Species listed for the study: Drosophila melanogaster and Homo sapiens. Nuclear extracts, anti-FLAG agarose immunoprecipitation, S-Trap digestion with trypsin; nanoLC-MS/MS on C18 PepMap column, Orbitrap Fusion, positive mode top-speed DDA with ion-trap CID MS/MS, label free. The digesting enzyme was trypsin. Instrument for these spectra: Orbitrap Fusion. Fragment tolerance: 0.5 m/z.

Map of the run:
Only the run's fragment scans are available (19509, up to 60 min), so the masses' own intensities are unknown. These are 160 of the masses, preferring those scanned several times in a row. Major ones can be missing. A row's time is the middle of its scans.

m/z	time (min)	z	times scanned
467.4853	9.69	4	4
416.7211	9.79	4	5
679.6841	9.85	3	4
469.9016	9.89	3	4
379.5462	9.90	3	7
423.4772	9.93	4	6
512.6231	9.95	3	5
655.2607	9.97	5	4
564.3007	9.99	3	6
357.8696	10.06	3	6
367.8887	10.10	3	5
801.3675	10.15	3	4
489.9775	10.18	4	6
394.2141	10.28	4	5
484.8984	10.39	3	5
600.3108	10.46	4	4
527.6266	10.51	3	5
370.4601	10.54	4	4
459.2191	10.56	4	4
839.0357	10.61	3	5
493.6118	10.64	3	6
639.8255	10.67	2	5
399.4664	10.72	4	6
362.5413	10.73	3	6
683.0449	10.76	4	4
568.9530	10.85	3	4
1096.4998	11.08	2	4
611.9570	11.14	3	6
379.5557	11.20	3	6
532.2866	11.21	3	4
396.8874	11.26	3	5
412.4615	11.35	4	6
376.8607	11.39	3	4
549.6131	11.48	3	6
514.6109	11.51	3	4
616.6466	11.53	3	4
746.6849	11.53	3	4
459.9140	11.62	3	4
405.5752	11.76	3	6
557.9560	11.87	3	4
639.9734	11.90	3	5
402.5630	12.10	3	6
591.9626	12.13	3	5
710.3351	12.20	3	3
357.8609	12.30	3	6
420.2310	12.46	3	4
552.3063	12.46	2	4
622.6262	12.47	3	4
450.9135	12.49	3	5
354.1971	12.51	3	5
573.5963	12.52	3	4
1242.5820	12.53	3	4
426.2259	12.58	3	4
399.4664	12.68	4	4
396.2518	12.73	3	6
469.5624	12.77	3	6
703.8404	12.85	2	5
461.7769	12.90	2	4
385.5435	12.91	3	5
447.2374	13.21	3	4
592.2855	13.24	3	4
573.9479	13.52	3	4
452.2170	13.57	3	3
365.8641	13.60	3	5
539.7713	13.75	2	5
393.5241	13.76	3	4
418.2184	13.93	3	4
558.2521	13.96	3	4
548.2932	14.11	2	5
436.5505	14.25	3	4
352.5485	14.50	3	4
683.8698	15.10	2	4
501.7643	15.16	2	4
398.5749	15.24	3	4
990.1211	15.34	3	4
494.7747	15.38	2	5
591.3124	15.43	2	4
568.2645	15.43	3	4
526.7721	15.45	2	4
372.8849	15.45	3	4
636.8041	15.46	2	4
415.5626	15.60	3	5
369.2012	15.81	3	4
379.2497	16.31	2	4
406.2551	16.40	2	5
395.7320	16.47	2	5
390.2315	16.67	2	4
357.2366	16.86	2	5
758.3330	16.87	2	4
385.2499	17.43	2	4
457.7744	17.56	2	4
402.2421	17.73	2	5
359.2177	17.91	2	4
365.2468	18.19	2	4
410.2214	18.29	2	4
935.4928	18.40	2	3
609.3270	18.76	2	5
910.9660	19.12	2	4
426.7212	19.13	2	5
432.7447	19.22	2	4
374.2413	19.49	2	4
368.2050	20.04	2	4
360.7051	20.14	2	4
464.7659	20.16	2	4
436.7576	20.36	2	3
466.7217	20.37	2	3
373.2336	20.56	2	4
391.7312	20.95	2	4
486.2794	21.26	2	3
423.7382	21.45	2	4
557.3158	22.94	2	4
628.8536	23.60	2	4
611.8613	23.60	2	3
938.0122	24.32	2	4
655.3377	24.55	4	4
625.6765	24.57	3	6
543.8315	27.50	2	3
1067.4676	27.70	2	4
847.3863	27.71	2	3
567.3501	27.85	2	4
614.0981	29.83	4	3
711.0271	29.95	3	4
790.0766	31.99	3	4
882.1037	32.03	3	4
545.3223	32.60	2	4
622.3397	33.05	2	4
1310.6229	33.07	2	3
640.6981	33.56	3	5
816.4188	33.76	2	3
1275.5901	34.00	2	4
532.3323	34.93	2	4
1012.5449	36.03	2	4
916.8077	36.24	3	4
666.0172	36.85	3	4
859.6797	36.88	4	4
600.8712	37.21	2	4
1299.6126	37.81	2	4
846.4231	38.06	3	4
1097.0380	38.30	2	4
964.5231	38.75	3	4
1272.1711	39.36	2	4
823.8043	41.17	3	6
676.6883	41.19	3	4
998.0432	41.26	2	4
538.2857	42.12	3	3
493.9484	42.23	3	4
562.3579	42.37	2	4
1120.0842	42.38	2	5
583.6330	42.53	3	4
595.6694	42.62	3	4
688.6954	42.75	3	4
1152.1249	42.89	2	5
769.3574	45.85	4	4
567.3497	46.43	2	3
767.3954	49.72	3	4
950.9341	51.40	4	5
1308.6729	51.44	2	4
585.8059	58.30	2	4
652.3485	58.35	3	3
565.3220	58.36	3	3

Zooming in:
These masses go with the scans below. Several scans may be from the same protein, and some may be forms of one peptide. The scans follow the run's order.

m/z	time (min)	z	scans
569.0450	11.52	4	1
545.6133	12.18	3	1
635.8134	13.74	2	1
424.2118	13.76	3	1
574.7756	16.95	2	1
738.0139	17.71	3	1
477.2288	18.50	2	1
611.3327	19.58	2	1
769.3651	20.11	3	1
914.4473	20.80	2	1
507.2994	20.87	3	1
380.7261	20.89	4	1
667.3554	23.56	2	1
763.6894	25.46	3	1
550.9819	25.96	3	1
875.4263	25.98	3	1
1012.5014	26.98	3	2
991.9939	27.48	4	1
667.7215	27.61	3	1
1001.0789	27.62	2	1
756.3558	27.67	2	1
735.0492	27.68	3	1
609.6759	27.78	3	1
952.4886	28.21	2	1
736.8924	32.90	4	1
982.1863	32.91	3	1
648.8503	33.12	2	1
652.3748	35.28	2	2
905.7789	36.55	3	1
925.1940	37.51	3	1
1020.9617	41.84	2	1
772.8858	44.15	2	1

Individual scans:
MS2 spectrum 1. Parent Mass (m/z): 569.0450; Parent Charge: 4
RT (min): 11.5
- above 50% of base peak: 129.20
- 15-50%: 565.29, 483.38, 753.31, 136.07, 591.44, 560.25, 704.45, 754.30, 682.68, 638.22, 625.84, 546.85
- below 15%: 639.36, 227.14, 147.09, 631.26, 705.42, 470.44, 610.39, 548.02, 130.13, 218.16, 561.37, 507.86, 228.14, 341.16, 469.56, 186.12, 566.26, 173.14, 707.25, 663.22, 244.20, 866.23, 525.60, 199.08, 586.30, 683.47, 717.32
ID: VKHEHPVKPEPELDAGYEAK
Posterior probability: 99%
Other contenders: n/a
From: AF4/FMR2 family member lilli (lilli, Q9VQI9, Drosophila melanogaster)
Matched peaks:
mz,ion
129.20,y1-H2O
136.07,imm. Y
147.09,y1
218.16,y2
546.85,y10^2
591.44,b10^2
638.22,y6
704.45,b12^2
753.31,y7

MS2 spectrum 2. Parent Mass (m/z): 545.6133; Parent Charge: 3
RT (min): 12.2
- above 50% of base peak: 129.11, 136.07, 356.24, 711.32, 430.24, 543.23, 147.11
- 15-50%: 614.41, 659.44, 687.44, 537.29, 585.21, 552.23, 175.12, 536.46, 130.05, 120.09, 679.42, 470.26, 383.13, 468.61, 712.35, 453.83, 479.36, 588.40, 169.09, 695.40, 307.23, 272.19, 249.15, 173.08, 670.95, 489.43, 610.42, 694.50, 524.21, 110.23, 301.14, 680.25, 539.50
ID: TAGNHAPSSTPALGTPR
Posterior probability: 99%
Other contenders: n/a
From: Nuclear receptor coactivator 6, isoform F (Ncoa6, A8DYV5, Drosophila melanogaster)
Matched peaks:
mz,ion
173.08,b2
175.12,y1
272.19,y2
430.24,y4
453.83,b10-H2O^2
524.21,a6
543.23,y5
552.23,b6
614.41,y6
711.32,y7
712.35,y7+i

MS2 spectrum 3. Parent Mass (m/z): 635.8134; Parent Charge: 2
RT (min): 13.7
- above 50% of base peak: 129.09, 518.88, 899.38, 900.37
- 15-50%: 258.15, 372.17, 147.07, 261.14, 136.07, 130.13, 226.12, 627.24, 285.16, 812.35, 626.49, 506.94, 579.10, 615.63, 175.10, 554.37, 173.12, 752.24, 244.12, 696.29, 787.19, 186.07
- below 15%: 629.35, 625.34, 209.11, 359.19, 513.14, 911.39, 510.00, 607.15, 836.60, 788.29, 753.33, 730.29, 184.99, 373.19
ID: YAHFQTYVNK
Posterior probability: 99%
Other contenders: n/a
From: Paired amphipathic helix protein Sin3a (Sin3A, A0A0B4K765, Drosophila melanogaster)
Matched peaks:
mz,ion
129.09,y1-H2O
147.07,y1
244.12,y2-NH3
261.14,y2
372.17,b3
373.19,b3+i
518.88,y8^2
554.37,y9^2
730.29,b6-H2O
752.24,y6
899.38,y7
911.39,b7

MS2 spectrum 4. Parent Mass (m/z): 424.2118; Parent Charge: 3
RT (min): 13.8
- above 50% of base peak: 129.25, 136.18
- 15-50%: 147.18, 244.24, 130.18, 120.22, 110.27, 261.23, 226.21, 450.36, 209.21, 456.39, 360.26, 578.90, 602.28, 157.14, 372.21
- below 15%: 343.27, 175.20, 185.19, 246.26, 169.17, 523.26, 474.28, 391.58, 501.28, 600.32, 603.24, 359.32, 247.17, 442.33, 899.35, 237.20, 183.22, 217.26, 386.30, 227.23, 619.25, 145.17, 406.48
The same neutral mass as scan 3, in a different charge state and at about the same time. The peaks in common include that scan's b3, y1, y2 and y7.
ID: YAHFQTYVNK
Posterior probability: 99%
Other contenders: n/a
From: Paired amphipathic helix protein Sin3a (Sin3A, A0A0B4K765, Drosophila melanogaster)
Matched peaks:
mz,ion
120.22,imm. F
129.25,y1-H2O
136.18,imm. Y
147.18,y1
244.24,y2-NH3
261.23,y2
343.27,y3-NH3
360.26,y3
372.21,b3
450.36,y7^2
456.39,b7^2
501.28,b4-H2O
523.26,y4
899.35,y7

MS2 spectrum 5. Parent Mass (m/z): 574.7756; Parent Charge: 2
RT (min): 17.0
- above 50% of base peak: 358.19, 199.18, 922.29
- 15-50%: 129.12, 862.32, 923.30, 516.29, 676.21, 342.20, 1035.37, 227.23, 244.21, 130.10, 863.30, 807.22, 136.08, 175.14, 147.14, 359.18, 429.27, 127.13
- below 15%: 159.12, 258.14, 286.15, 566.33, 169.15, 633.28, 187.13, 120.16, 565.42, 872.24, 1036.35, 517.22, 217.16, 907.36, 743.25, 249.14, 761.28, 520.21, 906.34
ID: ILDMC[+57.0215]SAPGGK
Posterior probability: 99%
Other contenders: n/a
From: LD11307p (Dmel\CG8545, A1Z909, Drosophila melanogaster)
Matched peaks:
mz,ion
129.12,y1-H2O
147.14,y1
187.13,y2-NH3
199.18,a2
227.23,b2
244.21,y3-NH3
342.20,b3
358.19,y4
359.18,y4+i
429.27,y5
516.29,y6
517.22,y6+i
633.28,b5
676.21,y7
807.22,y8
922.29,y9
923.30,y9+i
1035.37,y10
1036.35,y10+i

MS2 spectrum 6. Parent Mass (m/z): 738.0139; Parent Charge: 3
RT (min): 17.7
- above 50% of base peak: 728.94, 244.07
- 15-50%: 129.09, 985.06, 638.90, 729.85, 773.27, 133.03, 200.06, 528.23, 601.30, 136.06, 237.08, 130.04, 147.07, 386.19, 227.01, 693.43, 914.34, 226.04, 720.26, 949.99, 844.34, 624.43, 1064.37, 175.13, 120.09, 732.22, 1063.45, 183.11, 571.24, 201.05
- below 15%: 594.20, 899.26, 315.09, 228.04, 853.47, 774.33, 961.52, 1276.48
ID: DQATNAVHVPN[+0.9840]GYAGDTNPAAK
Posterior probability: 85%
Other contenders: anything else [15%]
From: AF4/FMR2 family member lilli (lilli, Q9VQI9, Drosophila melanogaster)
Matched peaks:
mz,ion
129.09,y1-H2O
136.06,imm. Y
147.07,y1
200.06,y2-H2O
226.04,b2-H2O
227.01,b2-NH3
244.07,b2
315.09,b3
386.19,y4
601.30,y6
638.90,y13^2
720.26,b14^2
732.22,p-H2O^3
773.27,y8
774.33,y8+i
844.34,y9
899.26,y18^2
914.34,b18^2
985.06,y20^2
1064.37,y11
1276.48,y13

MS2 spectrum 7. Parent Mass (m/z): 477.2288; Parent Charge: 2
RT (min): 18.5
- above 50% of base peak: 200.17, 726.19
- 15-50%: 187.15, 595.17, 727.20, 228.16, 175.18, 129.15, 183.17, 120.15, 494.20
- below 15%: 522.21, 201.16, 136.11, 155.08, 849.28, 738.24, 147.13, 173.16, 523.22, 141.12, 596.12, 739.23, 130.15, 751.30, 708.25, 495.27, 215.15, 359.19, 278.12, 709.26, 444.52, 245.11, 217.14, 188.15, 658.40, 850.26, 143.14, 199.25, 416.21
ID: NIMTGFDR
Posterior probability: 99%
Other contenders: n/a
From: LD11307p (Dmel\CG8545, A1Z909, Drosophila melanogaster)
Matched peaks:
mz,ion
120.15,imm. F
175.18,y1
200.17,a2
228.16,b2
359.19,b3
494.20,y4
595.17,y5
596.12,y5+i
708.25,y6-H2O
726.19,y6
727.20,y6+i
751.30,a7

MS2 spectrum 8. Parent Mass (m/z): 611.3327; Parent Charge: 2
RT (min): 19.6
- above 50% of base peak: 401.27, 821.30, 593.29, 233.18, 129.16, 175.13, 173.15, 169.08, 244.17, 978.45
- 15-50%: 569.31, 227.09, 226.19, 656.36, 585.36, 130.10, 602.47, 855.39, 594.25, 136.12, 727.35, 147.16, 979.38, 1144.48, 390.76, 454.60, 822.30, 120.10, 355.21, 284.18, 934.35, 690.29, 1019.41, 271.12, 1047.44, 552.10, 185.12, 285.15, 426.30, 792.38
ID: SRGEYIDLLR
Posterior probability: 99%
Other contenders: n/a
From: LD11307p (Dmel\CG8545, A1Z909, Drosophila melanogaster)
Matched peaks:
mz,ion
136.12,imm. Y
175.13,y1
226.19,b2-H2O
227.09,b2-NH3
244.17,b2
271.12,y2-NH3
284.18,b3-NH3
401.27,y3
593.29,b5
594.25,b5+i
602.47,p-H2O^2
792.38,y6
821.30,b7
822.30,b7+i
934.35,b8
978.45,y8
979.38,y8+i
1047.44,b9

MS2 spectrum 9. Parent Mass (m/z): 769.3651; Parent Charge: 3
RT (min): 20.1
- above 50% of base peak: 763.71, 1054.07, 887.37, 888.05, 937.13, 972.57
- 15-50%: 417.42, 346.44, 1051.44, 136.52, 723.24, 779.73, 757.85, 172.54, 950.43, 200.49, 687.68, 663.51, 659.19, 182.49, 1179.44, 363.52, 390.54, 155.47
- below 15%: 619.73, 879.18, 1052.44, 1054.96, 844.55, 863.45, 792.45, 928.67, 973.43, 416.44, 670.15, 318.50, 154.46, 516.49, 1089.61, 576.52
ID: QAYAVSELAGHQTSAESWGTGR
Posterior probability: 99%
Other contenders: n/a
From: Large ribosomal subunit protein uL4 (RpL4, P09180, Drosophila melanogaster)
Matched peaks:
mz,ion
136.52,imm. Y
182.49,b3^2 or b2-H2O
200.49,b2
363.52,b3
390.54,y4
416.44,b4-H2O
417.42,b4-NH3
516.49,b5-NH3
576.52,y5
659.19,y12^2
663.51,y6
670.15,b13-H2O^2
687.68,y13^2
723.24,y14^2
757.85,b15^2
763.71,p-H2O^3
779.73,y15^2
792.45,y7
863.45,y8
887.37,y17^2
937.13,y18^2
950.43,y9 or b18-H2O^2
972.57,y19^2
1051.44,y10
1052.44,y10+i
1054.07,y20^2
1089.61,y21^2

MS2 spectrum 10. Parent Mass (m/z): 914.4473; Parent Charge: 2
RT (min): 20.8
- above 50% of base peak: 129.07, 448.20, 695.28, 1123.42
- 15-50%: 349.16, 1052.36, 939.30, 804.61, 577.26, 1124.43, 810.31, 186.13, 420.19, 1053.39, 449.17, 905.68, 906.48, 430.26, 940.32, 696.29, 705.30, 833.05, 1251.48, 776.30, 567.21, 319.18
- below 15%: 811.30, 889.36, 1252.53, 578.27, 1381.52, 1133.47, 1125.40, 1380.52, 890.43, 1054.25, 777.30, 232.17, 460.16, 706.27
ID: YGKVEQALEDQFTSGR
Posterior probability: 99%
Other contenders: n/a
From: Small ribosomal subunit protein eS8 (RpS8, Q8MLY8, Drosophila melanogaster)
Matched peaks:
mz,ion
232.17,y2
319.18,y3
349.16,b3
420.19,y4
430.26,b4-H2O
448.20,b4
449.17,b4+i
567.21,y5
577.26,b5
578.27,b5+i
695.28,y6
696.29,y6+i
705.30,b6
706.27,b6+i
776.30,b7
777.30,b7+i
804.61,y14^2
810.31,y7
811.30,y7+i
833.05,y15^2
889.36,b8
890.43,b8+i
905.68,p-H2O^2
939.30,y8
940.32,y8+i
1052.36,y9
1053.39,y9+i
1123.42,y10
1124.43,y10+i
1133.47,b10
1251.48,y11
1252.53,y11+i
1380.52,y12

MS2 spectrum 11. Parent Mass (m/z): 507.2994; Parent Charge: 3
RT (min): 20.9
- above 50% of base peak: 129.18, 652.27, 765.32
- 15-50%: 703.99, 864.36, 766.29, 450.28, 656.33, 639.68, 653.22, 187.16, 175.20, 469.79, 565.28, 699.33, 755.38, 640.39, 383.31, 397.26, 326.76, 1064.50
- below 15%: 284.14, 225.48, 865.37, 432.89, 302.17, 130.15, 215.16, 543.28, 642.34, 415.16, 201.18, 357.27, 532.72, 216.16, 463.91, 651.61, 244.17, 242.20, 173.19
ID: IKDVSLVLSDFKR
Posterior probability: 99%
Other contenders: n/a
From: LD11307p (Dmel\CG8545, A1Z909, Drosophila melanogaster)
Matched peaks:
mz,ion
175.20,y1
242.20,b2
326.76,y5^2 or y8^3
357.27,b3
383.31,y6^2
432.89,y7^2
450.28,y3
532.72,y9^2
543.28,b5
565.28,y4
639.68,y11^2
652.27,y5
653.22,y5+i
656.33,b6
703.99,y12^2
755.38,b7
765.32,y6
766.29,y6+i
864.36,y7
865.37,y7+i
1064.50,y9

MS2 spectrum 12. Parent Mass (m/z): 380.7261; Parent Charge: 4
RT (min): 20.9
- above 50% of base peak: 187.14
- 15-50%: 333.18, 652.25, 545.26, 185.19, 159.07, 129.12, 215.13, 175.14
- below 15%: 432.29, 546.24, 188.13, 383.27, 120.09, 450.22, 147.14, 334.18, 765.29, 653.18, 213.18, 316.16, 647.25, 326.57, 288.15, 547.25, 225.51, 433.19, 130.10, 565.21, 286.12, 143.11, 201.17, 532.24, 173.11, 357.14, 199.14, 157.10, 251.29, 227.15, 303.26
The same neutral mass as scan 11, at another charge and at about the same time. Recurring here: that scan's b3, y1, y3, y4, y5, y6 and y6^2.
ID: IKDVSLVLSDFKR
Posterior probability: 99%
Other contenders: n/a
From: LD11307p (Dmel\CG8545, A1Z909, Drosophila melanogaster)
Matched peaks:
mz,ion
120.09,imm. F
157.10,y1-H2O
175.14,y1
225.51,y3^2
286.12,y2-NH3
303.26,y2
326.57,y5^2 or y8^3
357.14,b3
383.27,y6^2
432.29,y3-H2O
450.22,y3
565.21,y4
652.25,y5
653.18,y5+i
765.29,y6

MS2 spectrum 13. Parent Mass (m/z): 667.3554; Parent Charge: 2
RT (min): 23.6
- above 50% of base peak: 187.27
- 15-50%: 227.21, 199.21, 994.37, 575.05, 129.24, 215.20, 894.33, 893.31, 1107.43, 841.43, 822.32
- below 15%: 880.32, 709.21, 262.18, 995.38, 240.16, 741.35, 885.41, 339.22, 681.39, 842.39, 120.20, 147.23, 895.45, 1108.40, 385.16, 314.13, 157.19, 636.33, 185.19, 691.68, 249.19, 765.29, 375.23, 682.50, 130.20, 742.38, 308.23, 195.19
ID: LLLTAIDC[+57.0215]TDAK
Posterior probability: 98%
Other contenders: n/a
From: LD11307p (Dmel\CG8545, A1Z909, Drosophila melanogaster)
Matched peaks:
mz,ion
147.23,y1
199.21,a2
227.21,b2
709.21,y6
822.32,y7
893.31,y8
994.37,y9
995.38,y9+i
1107.43,y10
1108.40,y10+i

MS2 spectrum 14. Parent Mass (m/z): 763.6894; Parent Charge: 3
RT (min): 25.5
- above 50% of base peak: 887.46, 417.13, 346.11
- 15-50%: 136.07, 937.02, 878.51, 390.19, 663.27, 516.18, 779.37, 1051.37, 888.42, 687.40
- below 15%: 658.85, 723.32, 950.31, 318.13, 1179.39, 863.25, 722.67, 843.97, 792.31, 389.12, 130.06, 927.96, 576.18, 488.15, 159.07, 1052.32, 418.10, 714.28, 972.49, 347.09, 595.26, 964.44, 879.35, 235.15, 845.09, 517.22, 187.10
Relative to scan 9, the neutral mass is about 17.03 Da lighter. Shared peaks include that scan's y10, y12^2, y13^2, y14^2, y15^2, y17^2, y18^2 and y19^2. Moved by the same mass: scan 9's b3 to 346.11.
ID: [-17.0265]-QAYAVSELAGHQTSAESWGTGR
Posterior probability: 99%
Other contenders: n/a
From: Large ribosomal subunit protein uL4 (RpL4, P09180, Drosophila melanogaster)
Matched peaks:
mz,ion
136.07,imm. Y
159.07,imm. W
318.13,a3
346.11,b3
389.12,a4
390.19,y4
417.13,b4
418.10,b4+i
488.15,a5
516.18,b5
517.22,b5+i
576.18,y5
658.85,y12^2
663.27,y6
687.40,y13^2
723.32,y14^2
779.37,y15^2
792.31,y7
843.97,y16^2
863.25,y8
878.51,y17-H2O^2
887.46,y17^2
927.96,y18-H2O^2
937.02,y18^2
950.31,y9 or b18^2
972.49,y19^2
1051.37,y10
1052.32,y10+i
1179.39,y11

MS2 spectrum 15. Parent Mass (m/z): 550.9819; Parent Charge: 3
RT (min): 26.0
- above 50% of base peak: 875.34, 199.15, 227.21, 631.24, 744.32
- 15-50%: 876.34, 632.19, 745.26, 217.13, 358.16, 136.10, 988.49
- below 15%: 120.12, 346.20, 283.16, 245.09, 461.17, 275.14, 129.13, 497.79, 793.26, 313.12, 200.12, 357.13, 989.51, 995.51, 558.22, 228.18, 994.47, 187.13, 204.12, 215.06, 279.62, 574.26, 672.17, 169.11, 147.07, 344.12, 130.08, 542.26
ID: VDIDDVPILEGKPIK
Posterior probability: 90%
Other contenders: n/a
From: LD11307p (Dmel\CG8545, A1Z909, Drosophila melanogaster)
Matched peaks:
mz,ion
129.13,y1-H2O
147.07,y1
187.13,a2
215.06,b2
279.62,b5^2
357.13,y3
497.79,y9^2
542.26,y5
558.22,b5
744.32,b14-H2O^2 or b14-NH3^2
994.47,y9

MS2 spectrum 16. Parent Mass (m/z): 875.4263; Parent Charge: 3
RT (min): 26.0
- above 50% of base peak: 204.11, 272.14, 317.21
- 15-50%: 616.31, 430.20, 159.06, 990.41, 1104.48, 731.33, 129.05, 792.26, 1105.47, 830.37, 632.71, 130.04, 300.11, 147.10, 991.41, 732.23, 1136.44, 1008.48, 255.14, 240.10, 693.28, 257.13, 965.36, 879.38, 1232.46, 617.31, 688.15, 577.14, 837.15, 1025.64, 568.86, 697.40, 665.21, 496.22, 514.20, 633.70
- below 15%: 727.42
ID: WLQQHVSEQQQQNC[+57.0215]VDWLLGK
Posterior probability: 99%
Other contenders: n/a
From: Paired amphipathic helix protein Sin3a (Sin3A, A0A0B4K765, Drosophila melanogaster)
Matched peaks:
mz,ion
129.05,y1-H2O
147.10,y1
159.06,imm. W
204.11,y2
272.14,a2
300.11,b2
317.21,y3
430.20,y4
568.86,b9^2
616.31,y5
617.31,y5+i
632.71,b10^2
693.28,b5
731.33,y6
792.26,b6
830.37,y7
879.38,b7
990.41,y8
1008.48,b8
1104.48,y9
1105.47,y9+i
1136.44,b9
1232.46,y10

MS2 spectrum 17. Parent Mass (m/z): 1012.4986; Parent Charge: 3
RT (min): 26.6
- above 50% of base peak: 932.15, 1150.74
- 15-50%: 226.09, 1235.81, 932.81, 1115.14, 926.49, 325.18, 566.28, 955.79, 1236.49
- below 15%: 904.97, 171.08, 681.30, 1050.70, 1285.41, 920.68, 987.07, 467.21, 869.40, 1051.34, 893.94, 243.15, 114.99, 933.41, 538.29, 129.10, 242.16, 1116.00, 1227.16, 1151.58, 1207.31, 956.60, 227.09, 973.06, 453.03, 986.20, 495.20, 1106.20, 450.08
ID: LGAPQVGLAEQYAFNDRDEISTNISNGR
Posterior probability: 90%
Other contenders: n/a
From: Paired amphipathic helix protein Sin3a (Sin3A, A0A0B4K765, Drosophila melanogaster)
Matched peaks:
mz,ion
171.08,b2
242.16,b3
450.08,b5-NH3
467.21,b5
538.29,a6
566.28,b6
681.30,y12^2
869.40,y15^2
904.97,y16^2
926.49,y25-H2O^3 or y25-NH3^3
932.15,y25^3
955.79,y26^3
1050.70,y18^2
1106.20,y19-H2O^2
1115.14,y19^2
1150.74,y20^2
1207.31,y21^2
1235.81,y22^2
1236.49,b23-H2O^2
1285.41,y23^2

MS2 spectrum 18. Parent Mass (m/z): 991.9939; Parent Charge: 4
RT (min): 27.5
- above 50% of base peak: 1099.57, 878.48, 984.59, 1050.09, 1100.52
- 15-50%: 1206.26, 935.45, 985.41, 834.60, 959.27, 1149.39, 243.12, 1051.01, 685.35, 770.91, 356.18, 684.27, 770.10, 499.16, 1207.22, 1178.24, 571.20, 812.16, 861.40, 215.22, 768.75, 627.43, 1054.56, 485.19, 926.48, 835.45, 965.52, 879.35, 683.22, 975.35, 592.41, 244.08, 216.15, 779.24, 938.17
ID: unidentified

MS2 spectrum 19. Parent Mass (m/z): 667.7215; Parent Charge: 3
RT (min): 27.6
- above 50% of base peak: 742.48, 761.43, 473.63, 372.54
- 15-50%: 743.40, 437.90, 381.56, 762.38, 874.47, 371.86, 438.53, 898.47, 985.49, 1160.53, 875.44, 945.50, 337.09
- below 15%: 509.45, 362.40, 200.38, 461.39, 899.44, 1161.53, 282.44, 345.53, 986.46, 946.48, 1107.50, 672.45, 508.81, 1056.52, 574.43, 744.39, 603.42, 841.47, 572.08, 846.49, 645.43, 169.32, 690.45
ID: RYALVSAIAASGVPALVQSK
Posterior probability: 99%
Other contenders: n/a
From: Large ribosomal subunit protein uL4 (RpL4, P09180, Drosophila melanogaster)
Matched peaks:
mz,ion
371.86,y7^2
381.56,b7^2
437.90,b8^2
473.63,b9^2
508.81,b10^2
574.43,y5
603.42,b5
645.43,y6
690.45,b6
742.48,y7
743.40,y7+i
761.43,b7
762.38,b7+i
841.47,y8
846.49,a8
874.47,b8
875.44,b8+i
898.47,y9
899.44,y9+i
945.50,b9
946.48,b9+i
985.49,y10
986.46,y10+i
1056.52,y11
1160.53,b12
1161.53,b12+i

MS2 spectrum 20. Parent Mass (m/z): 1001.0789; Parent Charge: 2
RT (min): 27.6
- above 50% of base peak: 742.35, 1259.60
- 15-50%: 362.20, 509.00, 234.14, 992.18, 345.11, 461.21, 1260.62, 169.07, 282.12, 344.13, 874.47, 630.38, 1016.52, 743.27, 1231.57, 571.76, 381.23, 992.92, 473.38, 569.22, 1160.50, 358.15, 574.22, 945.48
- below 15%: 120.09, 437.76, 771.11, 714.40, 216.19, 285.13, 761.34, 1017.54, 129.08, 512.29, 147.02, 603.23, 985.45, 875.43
The same neutral mass as scan 19, at another charge and at about the same time. Recurring here: that scan's b7, b8, b9, b10^2, b12, y5, y7 and y10.
ID: RYALVSAIAASGVPALVQSK
Posterior probability: 99%
Other contenders: n/a
From: Large ribosomal subunit protein uL4 (RpL4, P09180, Drosophila melanogaster)
Matched peaks:
mz,ion
129.08,a1 or y1-H2O
147.02,y1
234.14,y2
344.13,y3-H2O
345.11,y3-NH3
362.20,y3
461.21,y4
509.00,b10^2
574.22,y5
603.23,b5
630.38,b13^2
714.40,b15^2
742.35,y7
761.34,b7
771.11,b16^2
874.47,b8
875.43,b8+i
945.48,b9
985.45,y10
992.18,p-H2O^2
1016.52,b10
1017.54,b10+i
1160.50,b12
1259.60,b13
1260.62,b13+i

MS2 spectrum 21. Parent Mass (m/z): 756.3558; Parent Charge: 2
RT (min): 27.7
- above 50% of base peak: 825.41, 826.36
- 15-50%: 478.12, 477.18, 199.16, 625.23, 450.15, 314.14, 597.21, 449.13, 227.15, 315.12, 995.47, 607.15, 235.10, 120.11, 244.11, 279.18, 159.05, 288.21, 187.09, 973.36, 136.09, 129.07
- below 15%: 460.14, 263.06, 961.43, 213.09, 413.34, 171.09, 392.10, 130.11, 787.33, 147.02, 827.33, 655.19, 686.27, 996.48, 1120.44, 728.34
ID: MMEFWTNSLQPK
Posterior probability: 99%
Other contenders: n/a
From: THO complex subunit 5 (thoc5, Q9W1F4, Drosophila melanogaster)
Matched peaks:
mz,ion
120.11,imm. F
129.07,y1-H2O
147.02,y1
159.05,imm. W
227.15,y2-NH3
235.10,a2
244.11,y2
263.06,b2
392.10,b3
625.23,y10^2
686.27,y6
787.33,y7
973.36,y8
1120.44,y9

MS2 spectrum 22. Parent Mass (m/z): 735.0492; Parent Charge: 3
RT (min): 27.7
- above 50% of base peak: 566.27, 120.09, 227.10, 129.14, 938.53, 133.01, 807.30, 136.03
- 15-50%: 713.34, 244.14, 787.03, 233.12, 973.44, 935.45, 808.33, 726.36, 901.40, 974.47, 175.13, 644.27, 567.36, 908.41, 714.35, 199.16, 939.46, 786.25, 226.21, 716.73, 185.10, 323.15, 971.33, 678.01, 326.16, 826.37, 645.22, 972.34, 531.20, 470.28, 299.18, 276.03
ID: IFC[+57.0215]VHGGLSPSIQYLDQIR
Posterior probability: 99%
Other contenders: n/a
From: Serine/threonine-protein phosphatase 4 catalytic subunit (Pp4-19C, O76932, Drosophila melanogaster)
Matched peaks:
mz,ion
120.09,imm. F
136.03,imm. Y
175.13,y1
233.12,a2
323.15,y5^2
531.20,y4
644.27,y5
716.73,y12^2
807.30,y6
935.45,y7
971.33,b9

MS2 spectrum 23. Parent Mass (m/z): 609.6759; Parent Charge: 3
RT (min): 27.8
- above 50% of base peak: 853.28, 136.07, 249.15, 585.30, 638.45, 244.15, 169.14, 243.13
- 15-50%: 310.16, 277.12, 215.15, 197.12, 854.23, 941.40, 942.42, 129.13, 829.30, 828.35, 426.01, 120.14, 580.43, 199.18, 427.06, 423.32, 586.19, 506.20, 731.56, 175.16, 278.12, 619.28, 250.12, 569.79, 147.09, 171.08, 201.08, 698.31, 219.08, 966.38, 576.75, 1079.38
ID: ELLPVPVLLPSNNHER
Posterior probability: 90%
Other contenders: n/a
From: AF4/FMR2 family member lilli (lilli, Q9VQI9, Drosophila melanogaster)
Matched peaks:
mz,ion
175.16,y1
215.15,a2
243.13,b2
426.01,y11^3
638.45,y11^2
853.28,y7
854.23,y7+i
966.38,y8
1079.38,y9

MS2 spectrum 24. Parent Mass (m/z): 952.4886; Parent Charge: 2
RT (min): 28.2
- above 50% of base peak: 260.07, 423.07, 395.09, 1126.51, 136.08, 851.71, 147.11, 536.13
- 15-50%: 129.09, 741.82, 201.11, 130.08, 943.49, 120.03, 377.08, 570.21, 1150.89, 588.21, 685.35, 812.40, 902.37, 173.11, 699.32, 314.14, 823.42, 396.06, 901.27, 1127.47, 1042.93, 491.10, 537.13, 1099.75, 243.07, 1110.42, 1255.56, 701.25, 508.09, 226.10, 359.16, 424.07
ID: SDGYILEGKELEFYLK
Posterior probability: 99%
Other contenders: n/a
From: Small ribosomal subunit protein eS8 (RpS8, Q8MLY8, Drosophila melanogaster)
Matched peaks:
mz,ion
120.03,imm. F
129.09,y1-H2O
136.08,imm. Y
147.11,y1
243.07,y2-NH3
260.07,y2
395.09,a4
423.07,b4
424.07,b4+i
508.09,a5
536.13,b5
537.13,b5+i
570.21,y4
685.35,y11^2
699.32,y5
741.82,y12^2 or b13^2
812.40,y6
851.71,y14^2
943.49,p-H2O^2
1126.51,y9
1127.47,y9+i
1255.56,y10

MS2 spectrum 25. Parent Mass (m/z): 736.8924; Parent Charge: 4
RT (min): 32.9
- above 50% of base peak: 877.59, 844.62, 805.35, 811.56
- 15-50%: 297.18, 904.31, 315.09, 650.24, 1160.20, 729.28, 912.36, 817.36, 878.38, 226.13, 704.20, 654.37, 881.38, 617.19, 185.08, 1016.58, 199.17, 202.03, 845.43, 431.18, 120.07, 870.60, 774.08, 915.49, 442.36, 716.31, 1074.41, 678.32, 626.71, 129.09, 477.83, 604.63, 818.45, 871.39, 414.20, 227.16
ID: NSIVVIDATPFRQWYEAHYVLPLGR
Posterior probability: 90%
Other contenders: n/a
From: Small ribosomal subunit protein eS8 (RpS8, Q8MLY8, Drosophila melanogaster)
Matched peaks:
mz,ion
120.07,imm. F
185.08,b2-NH3
202.03,b2
297.18,b3-H2O
315.09,b3
414.20,b4
442.36,y4
477.83,y8^2
654.37,y6
678.32,y16^3
811.56,y20^3
817.36,y7
818.45,y7+i
844.62,y21^3
877.59,y22^3
915.49,y23^3
1016.58,y16^2
1160.20,y19^2

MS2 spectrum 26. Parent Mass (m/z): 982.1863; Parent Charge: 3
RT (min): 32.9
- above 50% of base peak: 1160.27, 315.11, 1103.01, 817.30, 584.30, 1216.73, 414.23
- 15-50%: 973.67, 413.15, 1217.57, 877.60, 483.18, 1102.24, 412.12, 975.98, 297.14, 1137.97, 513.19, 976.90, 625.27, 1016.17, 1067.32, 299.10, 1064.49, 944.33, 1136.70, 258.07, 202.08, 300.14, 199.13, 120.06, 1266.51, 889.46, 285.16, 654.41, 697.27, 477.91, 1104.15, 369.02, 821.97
Same neutral mass as scan 25, at another charge and at about the same time. Recurring here: scan 25's b2, b3, b4, y6, y7, y8^2, y19^2 and y22^3.
ID: NSIVVIDATPFRQWYEAHYVLPLGR
Posterior probability: 90%
Other contenders: n/a
From: Small ribosomal subunit protein eS8 (RpS8, Q8MLY8, Drosophila melanogaster)
Matched peaks:
mz,ion
120.06,imm. F
202.08,b2
315.11,b3
414.23,b4
477.91,y8^2
513.19,b5
654.41,y6
817.30,y7
877.60,y22^3
944.33,y24^3
1064.49,b18^2
1067.32,y17^2
1103.01,y18^2
1160.27,y19^2
1216.73,y20^2
1266.51,y21^2

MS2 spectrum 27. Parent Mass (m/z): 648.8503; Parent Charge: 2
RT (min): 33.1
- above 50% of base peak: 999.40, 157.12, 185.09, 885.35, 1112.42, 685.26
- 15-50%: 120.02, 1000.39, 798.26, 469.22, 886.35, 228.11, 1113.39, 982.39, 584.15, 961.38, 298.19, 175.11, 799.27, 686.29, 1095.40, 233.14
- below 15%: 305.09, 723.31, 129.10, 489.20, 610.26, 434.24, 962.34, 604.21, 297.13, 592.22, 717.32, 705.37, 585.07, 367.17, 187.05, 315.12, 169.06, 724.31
ID: AIINSLTDFFR
Posterior probability: 99%
Other contenders: n/a
From: AF4/FMR2 family member lilli (lilli, Q9VQI9, Drosophila melanogaster)
Matched peaks:
mz,ion
120.02,imm. F
157.12,a2
175.11,y1
185.09,b2
298.19,b3
305.09,y2-NH3
434.24,y7-H2O^2
469.22,y3
584.15,y4
585.07,y4+i
604.21,y10-H2O^2
685.26,y5
686.29,y5+i
798.26,y6
799.27,y6+i
885.35,y7
886.35,y7+i
982.39,y8-NH3
999.40,y8
1000.39,y8+i
1095.40,y9-NH3
1112.42,y9
1113.39,y9+i

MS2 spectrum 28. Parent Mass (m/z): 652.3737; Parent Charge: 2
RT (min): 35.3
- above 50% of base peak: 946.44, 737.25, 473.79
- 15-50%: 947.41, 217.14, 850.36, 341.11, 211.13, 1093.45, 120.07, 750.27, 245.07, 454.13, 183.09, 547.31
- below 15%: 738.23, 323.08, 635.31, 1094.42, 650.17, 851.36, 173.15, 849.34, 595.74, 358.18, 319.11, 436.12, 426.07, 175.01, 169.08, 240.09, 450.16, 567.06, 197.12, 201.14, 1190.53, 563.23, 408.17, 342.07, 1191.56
ID: IPFPVDFSLLR
Posterior probability: 99%
Other contenders: n/a
From: Enhanced level of genomic instability 1 (elg1, Q86BP6, Drosophila melanogaster)
Matched peaks:
mz,ion
120.07,imm. F
175.01,y1
183.09,a2
211.13,b2
358.18,b3
473.79,y8^2
547.31,y9^2
595.74,y10^2
635.31,y5
750.27,y6
849.34,y7
946.44,y8
947.41,y8+i
1093.45,y9
1094.42,y9+i
1190.53,y10
1191.56,y10+i

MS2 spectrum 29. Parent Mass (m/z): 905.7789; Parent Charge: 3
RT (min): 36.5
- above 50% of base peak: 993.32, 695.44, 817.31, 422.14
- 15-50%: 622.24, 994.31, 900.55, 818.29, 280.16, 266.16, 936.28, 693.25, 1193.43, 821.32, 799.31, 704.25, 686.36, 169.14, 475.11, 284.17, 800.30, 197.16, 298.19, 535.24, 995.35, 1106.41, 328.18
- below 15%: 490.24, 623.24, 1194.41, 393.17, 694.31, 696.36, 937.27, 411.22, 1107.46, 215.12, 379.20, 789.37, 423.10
ID: unassigned

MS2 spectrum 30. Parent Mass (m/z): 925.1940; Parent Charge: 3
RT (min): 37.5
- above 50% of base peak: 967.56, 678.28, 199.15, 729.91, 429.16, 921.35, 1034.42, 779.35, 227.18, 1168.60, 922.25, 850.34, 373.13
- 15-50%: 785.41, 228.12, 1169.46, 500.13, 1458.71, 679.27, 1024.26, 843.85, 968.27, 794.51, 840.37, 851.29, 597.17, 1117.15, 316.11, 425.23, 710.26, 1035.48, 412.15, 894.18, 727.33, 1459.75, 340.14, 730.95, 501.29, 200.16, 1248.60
ID: IISDIANIFTVQPLTLIAATPHAPTR
Posterior probability: 99%
Other contenders: n/a
From: AF4/FMR2 family member lilli (lilli, Q9VQI9, Drosophila melanogaster)
Matched peaks:
mz,ion
199.15,a2
227.18,b2
340.14,y6^2
373.13,y3
412.15,b4-NH3
429.16,b4
678.28,y6
679.27,y6+i
710.26,b7-NH3
727.33,b7
729.91,y14^2
779.35,y7
840.37,b8
843.85,y16^2
850.34,y8
851.29,y8+i
894.18,y17^2
921.35,y9
922.25,y9+i
967.56,y18^2
1024.26,y19^2
1034.42,y10
1035.48,y10+i
1248.60,y12
1458.71,y14
1459.75,y14+i

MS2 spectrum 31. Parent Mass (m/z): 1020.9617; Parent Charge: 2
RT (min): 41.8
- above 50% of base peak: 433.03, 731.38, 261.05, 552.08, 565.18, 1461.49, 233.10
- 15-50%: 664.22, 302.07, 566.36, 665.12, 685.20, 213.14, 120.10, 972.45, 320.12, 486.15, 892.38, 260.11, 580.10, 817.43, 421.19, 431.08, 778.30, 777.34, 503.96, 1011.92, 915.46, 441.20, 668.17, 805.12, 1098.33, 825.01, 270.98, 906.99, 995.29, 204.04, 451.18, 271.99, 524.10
ID: MEGDFPDDLEDIVSSMIK
Posterior probability: 99%
Other contenders: n/a
From: Nuclear receptor coactivator 6, isoform F (Ncoa6, A8DYV5, Drosophila melanogaster)
Matched peaks:
mz,ion
120.10,imm. F
233.10,a2
260.11,y2
261.05,b2
433.03,b4
552.08,a5
565.18,y5
580.10,b5
664.22,y6
731.38,y13^2
777.34,y7
805.12,y14^2
892.38,y8
1011.92,p-H2O^2
1461.49,y13

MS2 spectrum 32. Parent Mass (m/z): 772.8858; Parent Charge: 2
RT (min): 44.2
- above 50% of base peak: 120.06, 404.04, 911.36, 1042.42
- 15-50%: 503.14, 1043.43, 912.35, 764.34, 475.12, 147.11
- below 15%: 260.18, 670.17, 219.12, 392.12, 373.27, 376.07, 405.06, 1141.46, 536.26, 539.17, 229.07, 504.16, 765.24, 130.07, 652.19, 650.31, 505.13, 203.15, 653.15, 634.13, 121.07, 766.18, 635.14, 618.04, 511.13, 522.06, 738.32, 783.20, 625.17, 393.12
ID: unassigned

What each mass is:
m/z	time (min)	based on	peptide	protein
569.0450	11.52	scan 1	VKHEHPVKPEPELDAGYEAK	lilli
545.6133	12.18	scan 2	TAGNHAPSSTPALGTPR	Ncoa6
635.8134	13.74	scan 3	YAHFQTYVNK	Sin3A
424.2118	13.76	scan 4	YAHFQTYVNK	Sin3A
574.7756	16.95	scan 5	ILDMC[+57.0215]SAPGGK	LD11307p (A1Z909)
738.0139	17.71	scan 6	DQATNAVHVPN[+0.9840]GYAGDTNPAAK	lilli
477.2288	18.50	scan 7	NIMTGFDR	LD11307p (A1Z909)
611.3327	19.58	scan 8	SRGEYIDLLR	LD11307p (A1Z909)
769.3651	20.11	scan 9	QAYAVSELAGHQTSAESWGTGR	RpL4
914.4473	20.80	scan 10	YGKVEQALEDQFTSGR	RpS8
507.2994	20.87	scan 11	IKDVSLVLSDFKR	LD11307p (A1Z909)
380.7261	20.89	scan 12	IKDVSLVLSDFKR	LD11307p (A1Z909)
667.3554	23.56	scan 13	LLLTAIDC[+57.0215]TDAK	LD11307p (A1Z909)
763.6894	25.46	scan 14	[-17.0265]-QAYAVSELAGHQTSAESWGTGR	RpL4
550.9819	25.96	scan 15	VDIDDVPILEGKPIK	LD11307p (A1Z909)
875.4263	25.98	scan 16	WLQQHVSEQQQQNC[+57.0215]VDWLLGK	Sin3A
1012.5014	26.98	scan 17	LGAPQVGLAEQYAFNDRDEISTNISNGR	Sin3A
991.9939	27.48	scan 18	unlabelled	-
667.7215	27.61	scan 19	RYALVSAIAASGVPALVQSK	RpL4
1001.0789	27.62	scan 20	RYALVSAIAASGVPALVQSK	RpL4
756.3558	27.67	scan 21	MMEFWTNSLQPK	thoc5
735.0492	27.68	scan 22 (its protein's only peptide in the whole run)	IFC[+57.0215]VHGGLSPSIQYLDQIR	Pp4-19C (rests on one peptide)
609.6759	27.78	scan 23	ELLPVPVLLPSNNHER	lilli
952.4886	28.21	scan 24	SDGYILEGKELEFYLK	RpS8
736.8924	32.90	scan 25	NSIVVIDATPFRQWYEAHYVLPLGR	RpS8
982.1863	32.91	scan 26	NSIVVIDATPFRQWYEAHYVLPLGR	RpS8
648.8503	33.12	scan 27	AIINSLTDFFR	lilli
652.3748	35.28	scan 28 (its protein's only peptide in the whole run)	IPFPVDFSLLR	elg1 (rests on one peptide)
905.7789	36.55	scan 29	unlabelled	-
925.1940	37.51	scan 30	IISDIANIFTVQPLTLIAATPHAPTR	lilli
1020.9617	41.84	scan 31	MEGDFPDDLEDIVSSMIK	Ncoa6
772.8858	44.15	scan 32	unlabelled	-

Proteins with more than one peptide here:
- Scans 1, 6, 23, 27 and 30: 5 peptides of AF4/FMR2 family member lilli (lilli, Q9VQI9, Drosophila melanogaster). These scans cover residues 307-332, 1201-1242, 1315-1330 and 1544-1554 of its 1673 residues.
- Scans 2 and 31: 2 peptides of Nuclear receptor coactivator 6, isoform F (Ncoa6, A8DYV5, Drosophila melanogaster). These scans cover residues 1738-1755 and 2080-2096 of its 2467 residues.
- Scans 3, 4, 16 and 17: 3 peptides of Paired amphipathic helix protein Sin3a (Sin3A, A0A0B4K765, Drosophila melanogaster). These scans cover residues 1844-1871 and 1902-1932 of its 2066 residues.
- Scans 5, 7, 8, 11, 12, 13 and 15: 6 peptides of LD11307p (Dmel\CG8545, A1Z909, Drosophila melanogaster). These scans cover residues 294-306, 313-322, 439-449, 500-507, 545-556 and 845-859 of its 891 residues.
- Scans 9, 14, 19 and 20: 2 peptides of Large ribosomal subunit protein uL4 (RpL4, P09180, Drosophila melanogaster). These scans cover residues 53-74 and 124-143 of its 401 residues.
- Scans 10, 24, 25 and 26: 3 peptides of Small ribosomal subunit protein eS8 (RpS8, Q8MLY8, Drosophila melanogaster). These scans cover residues 99-123, 157-172 and 187-202 of its 208 residues.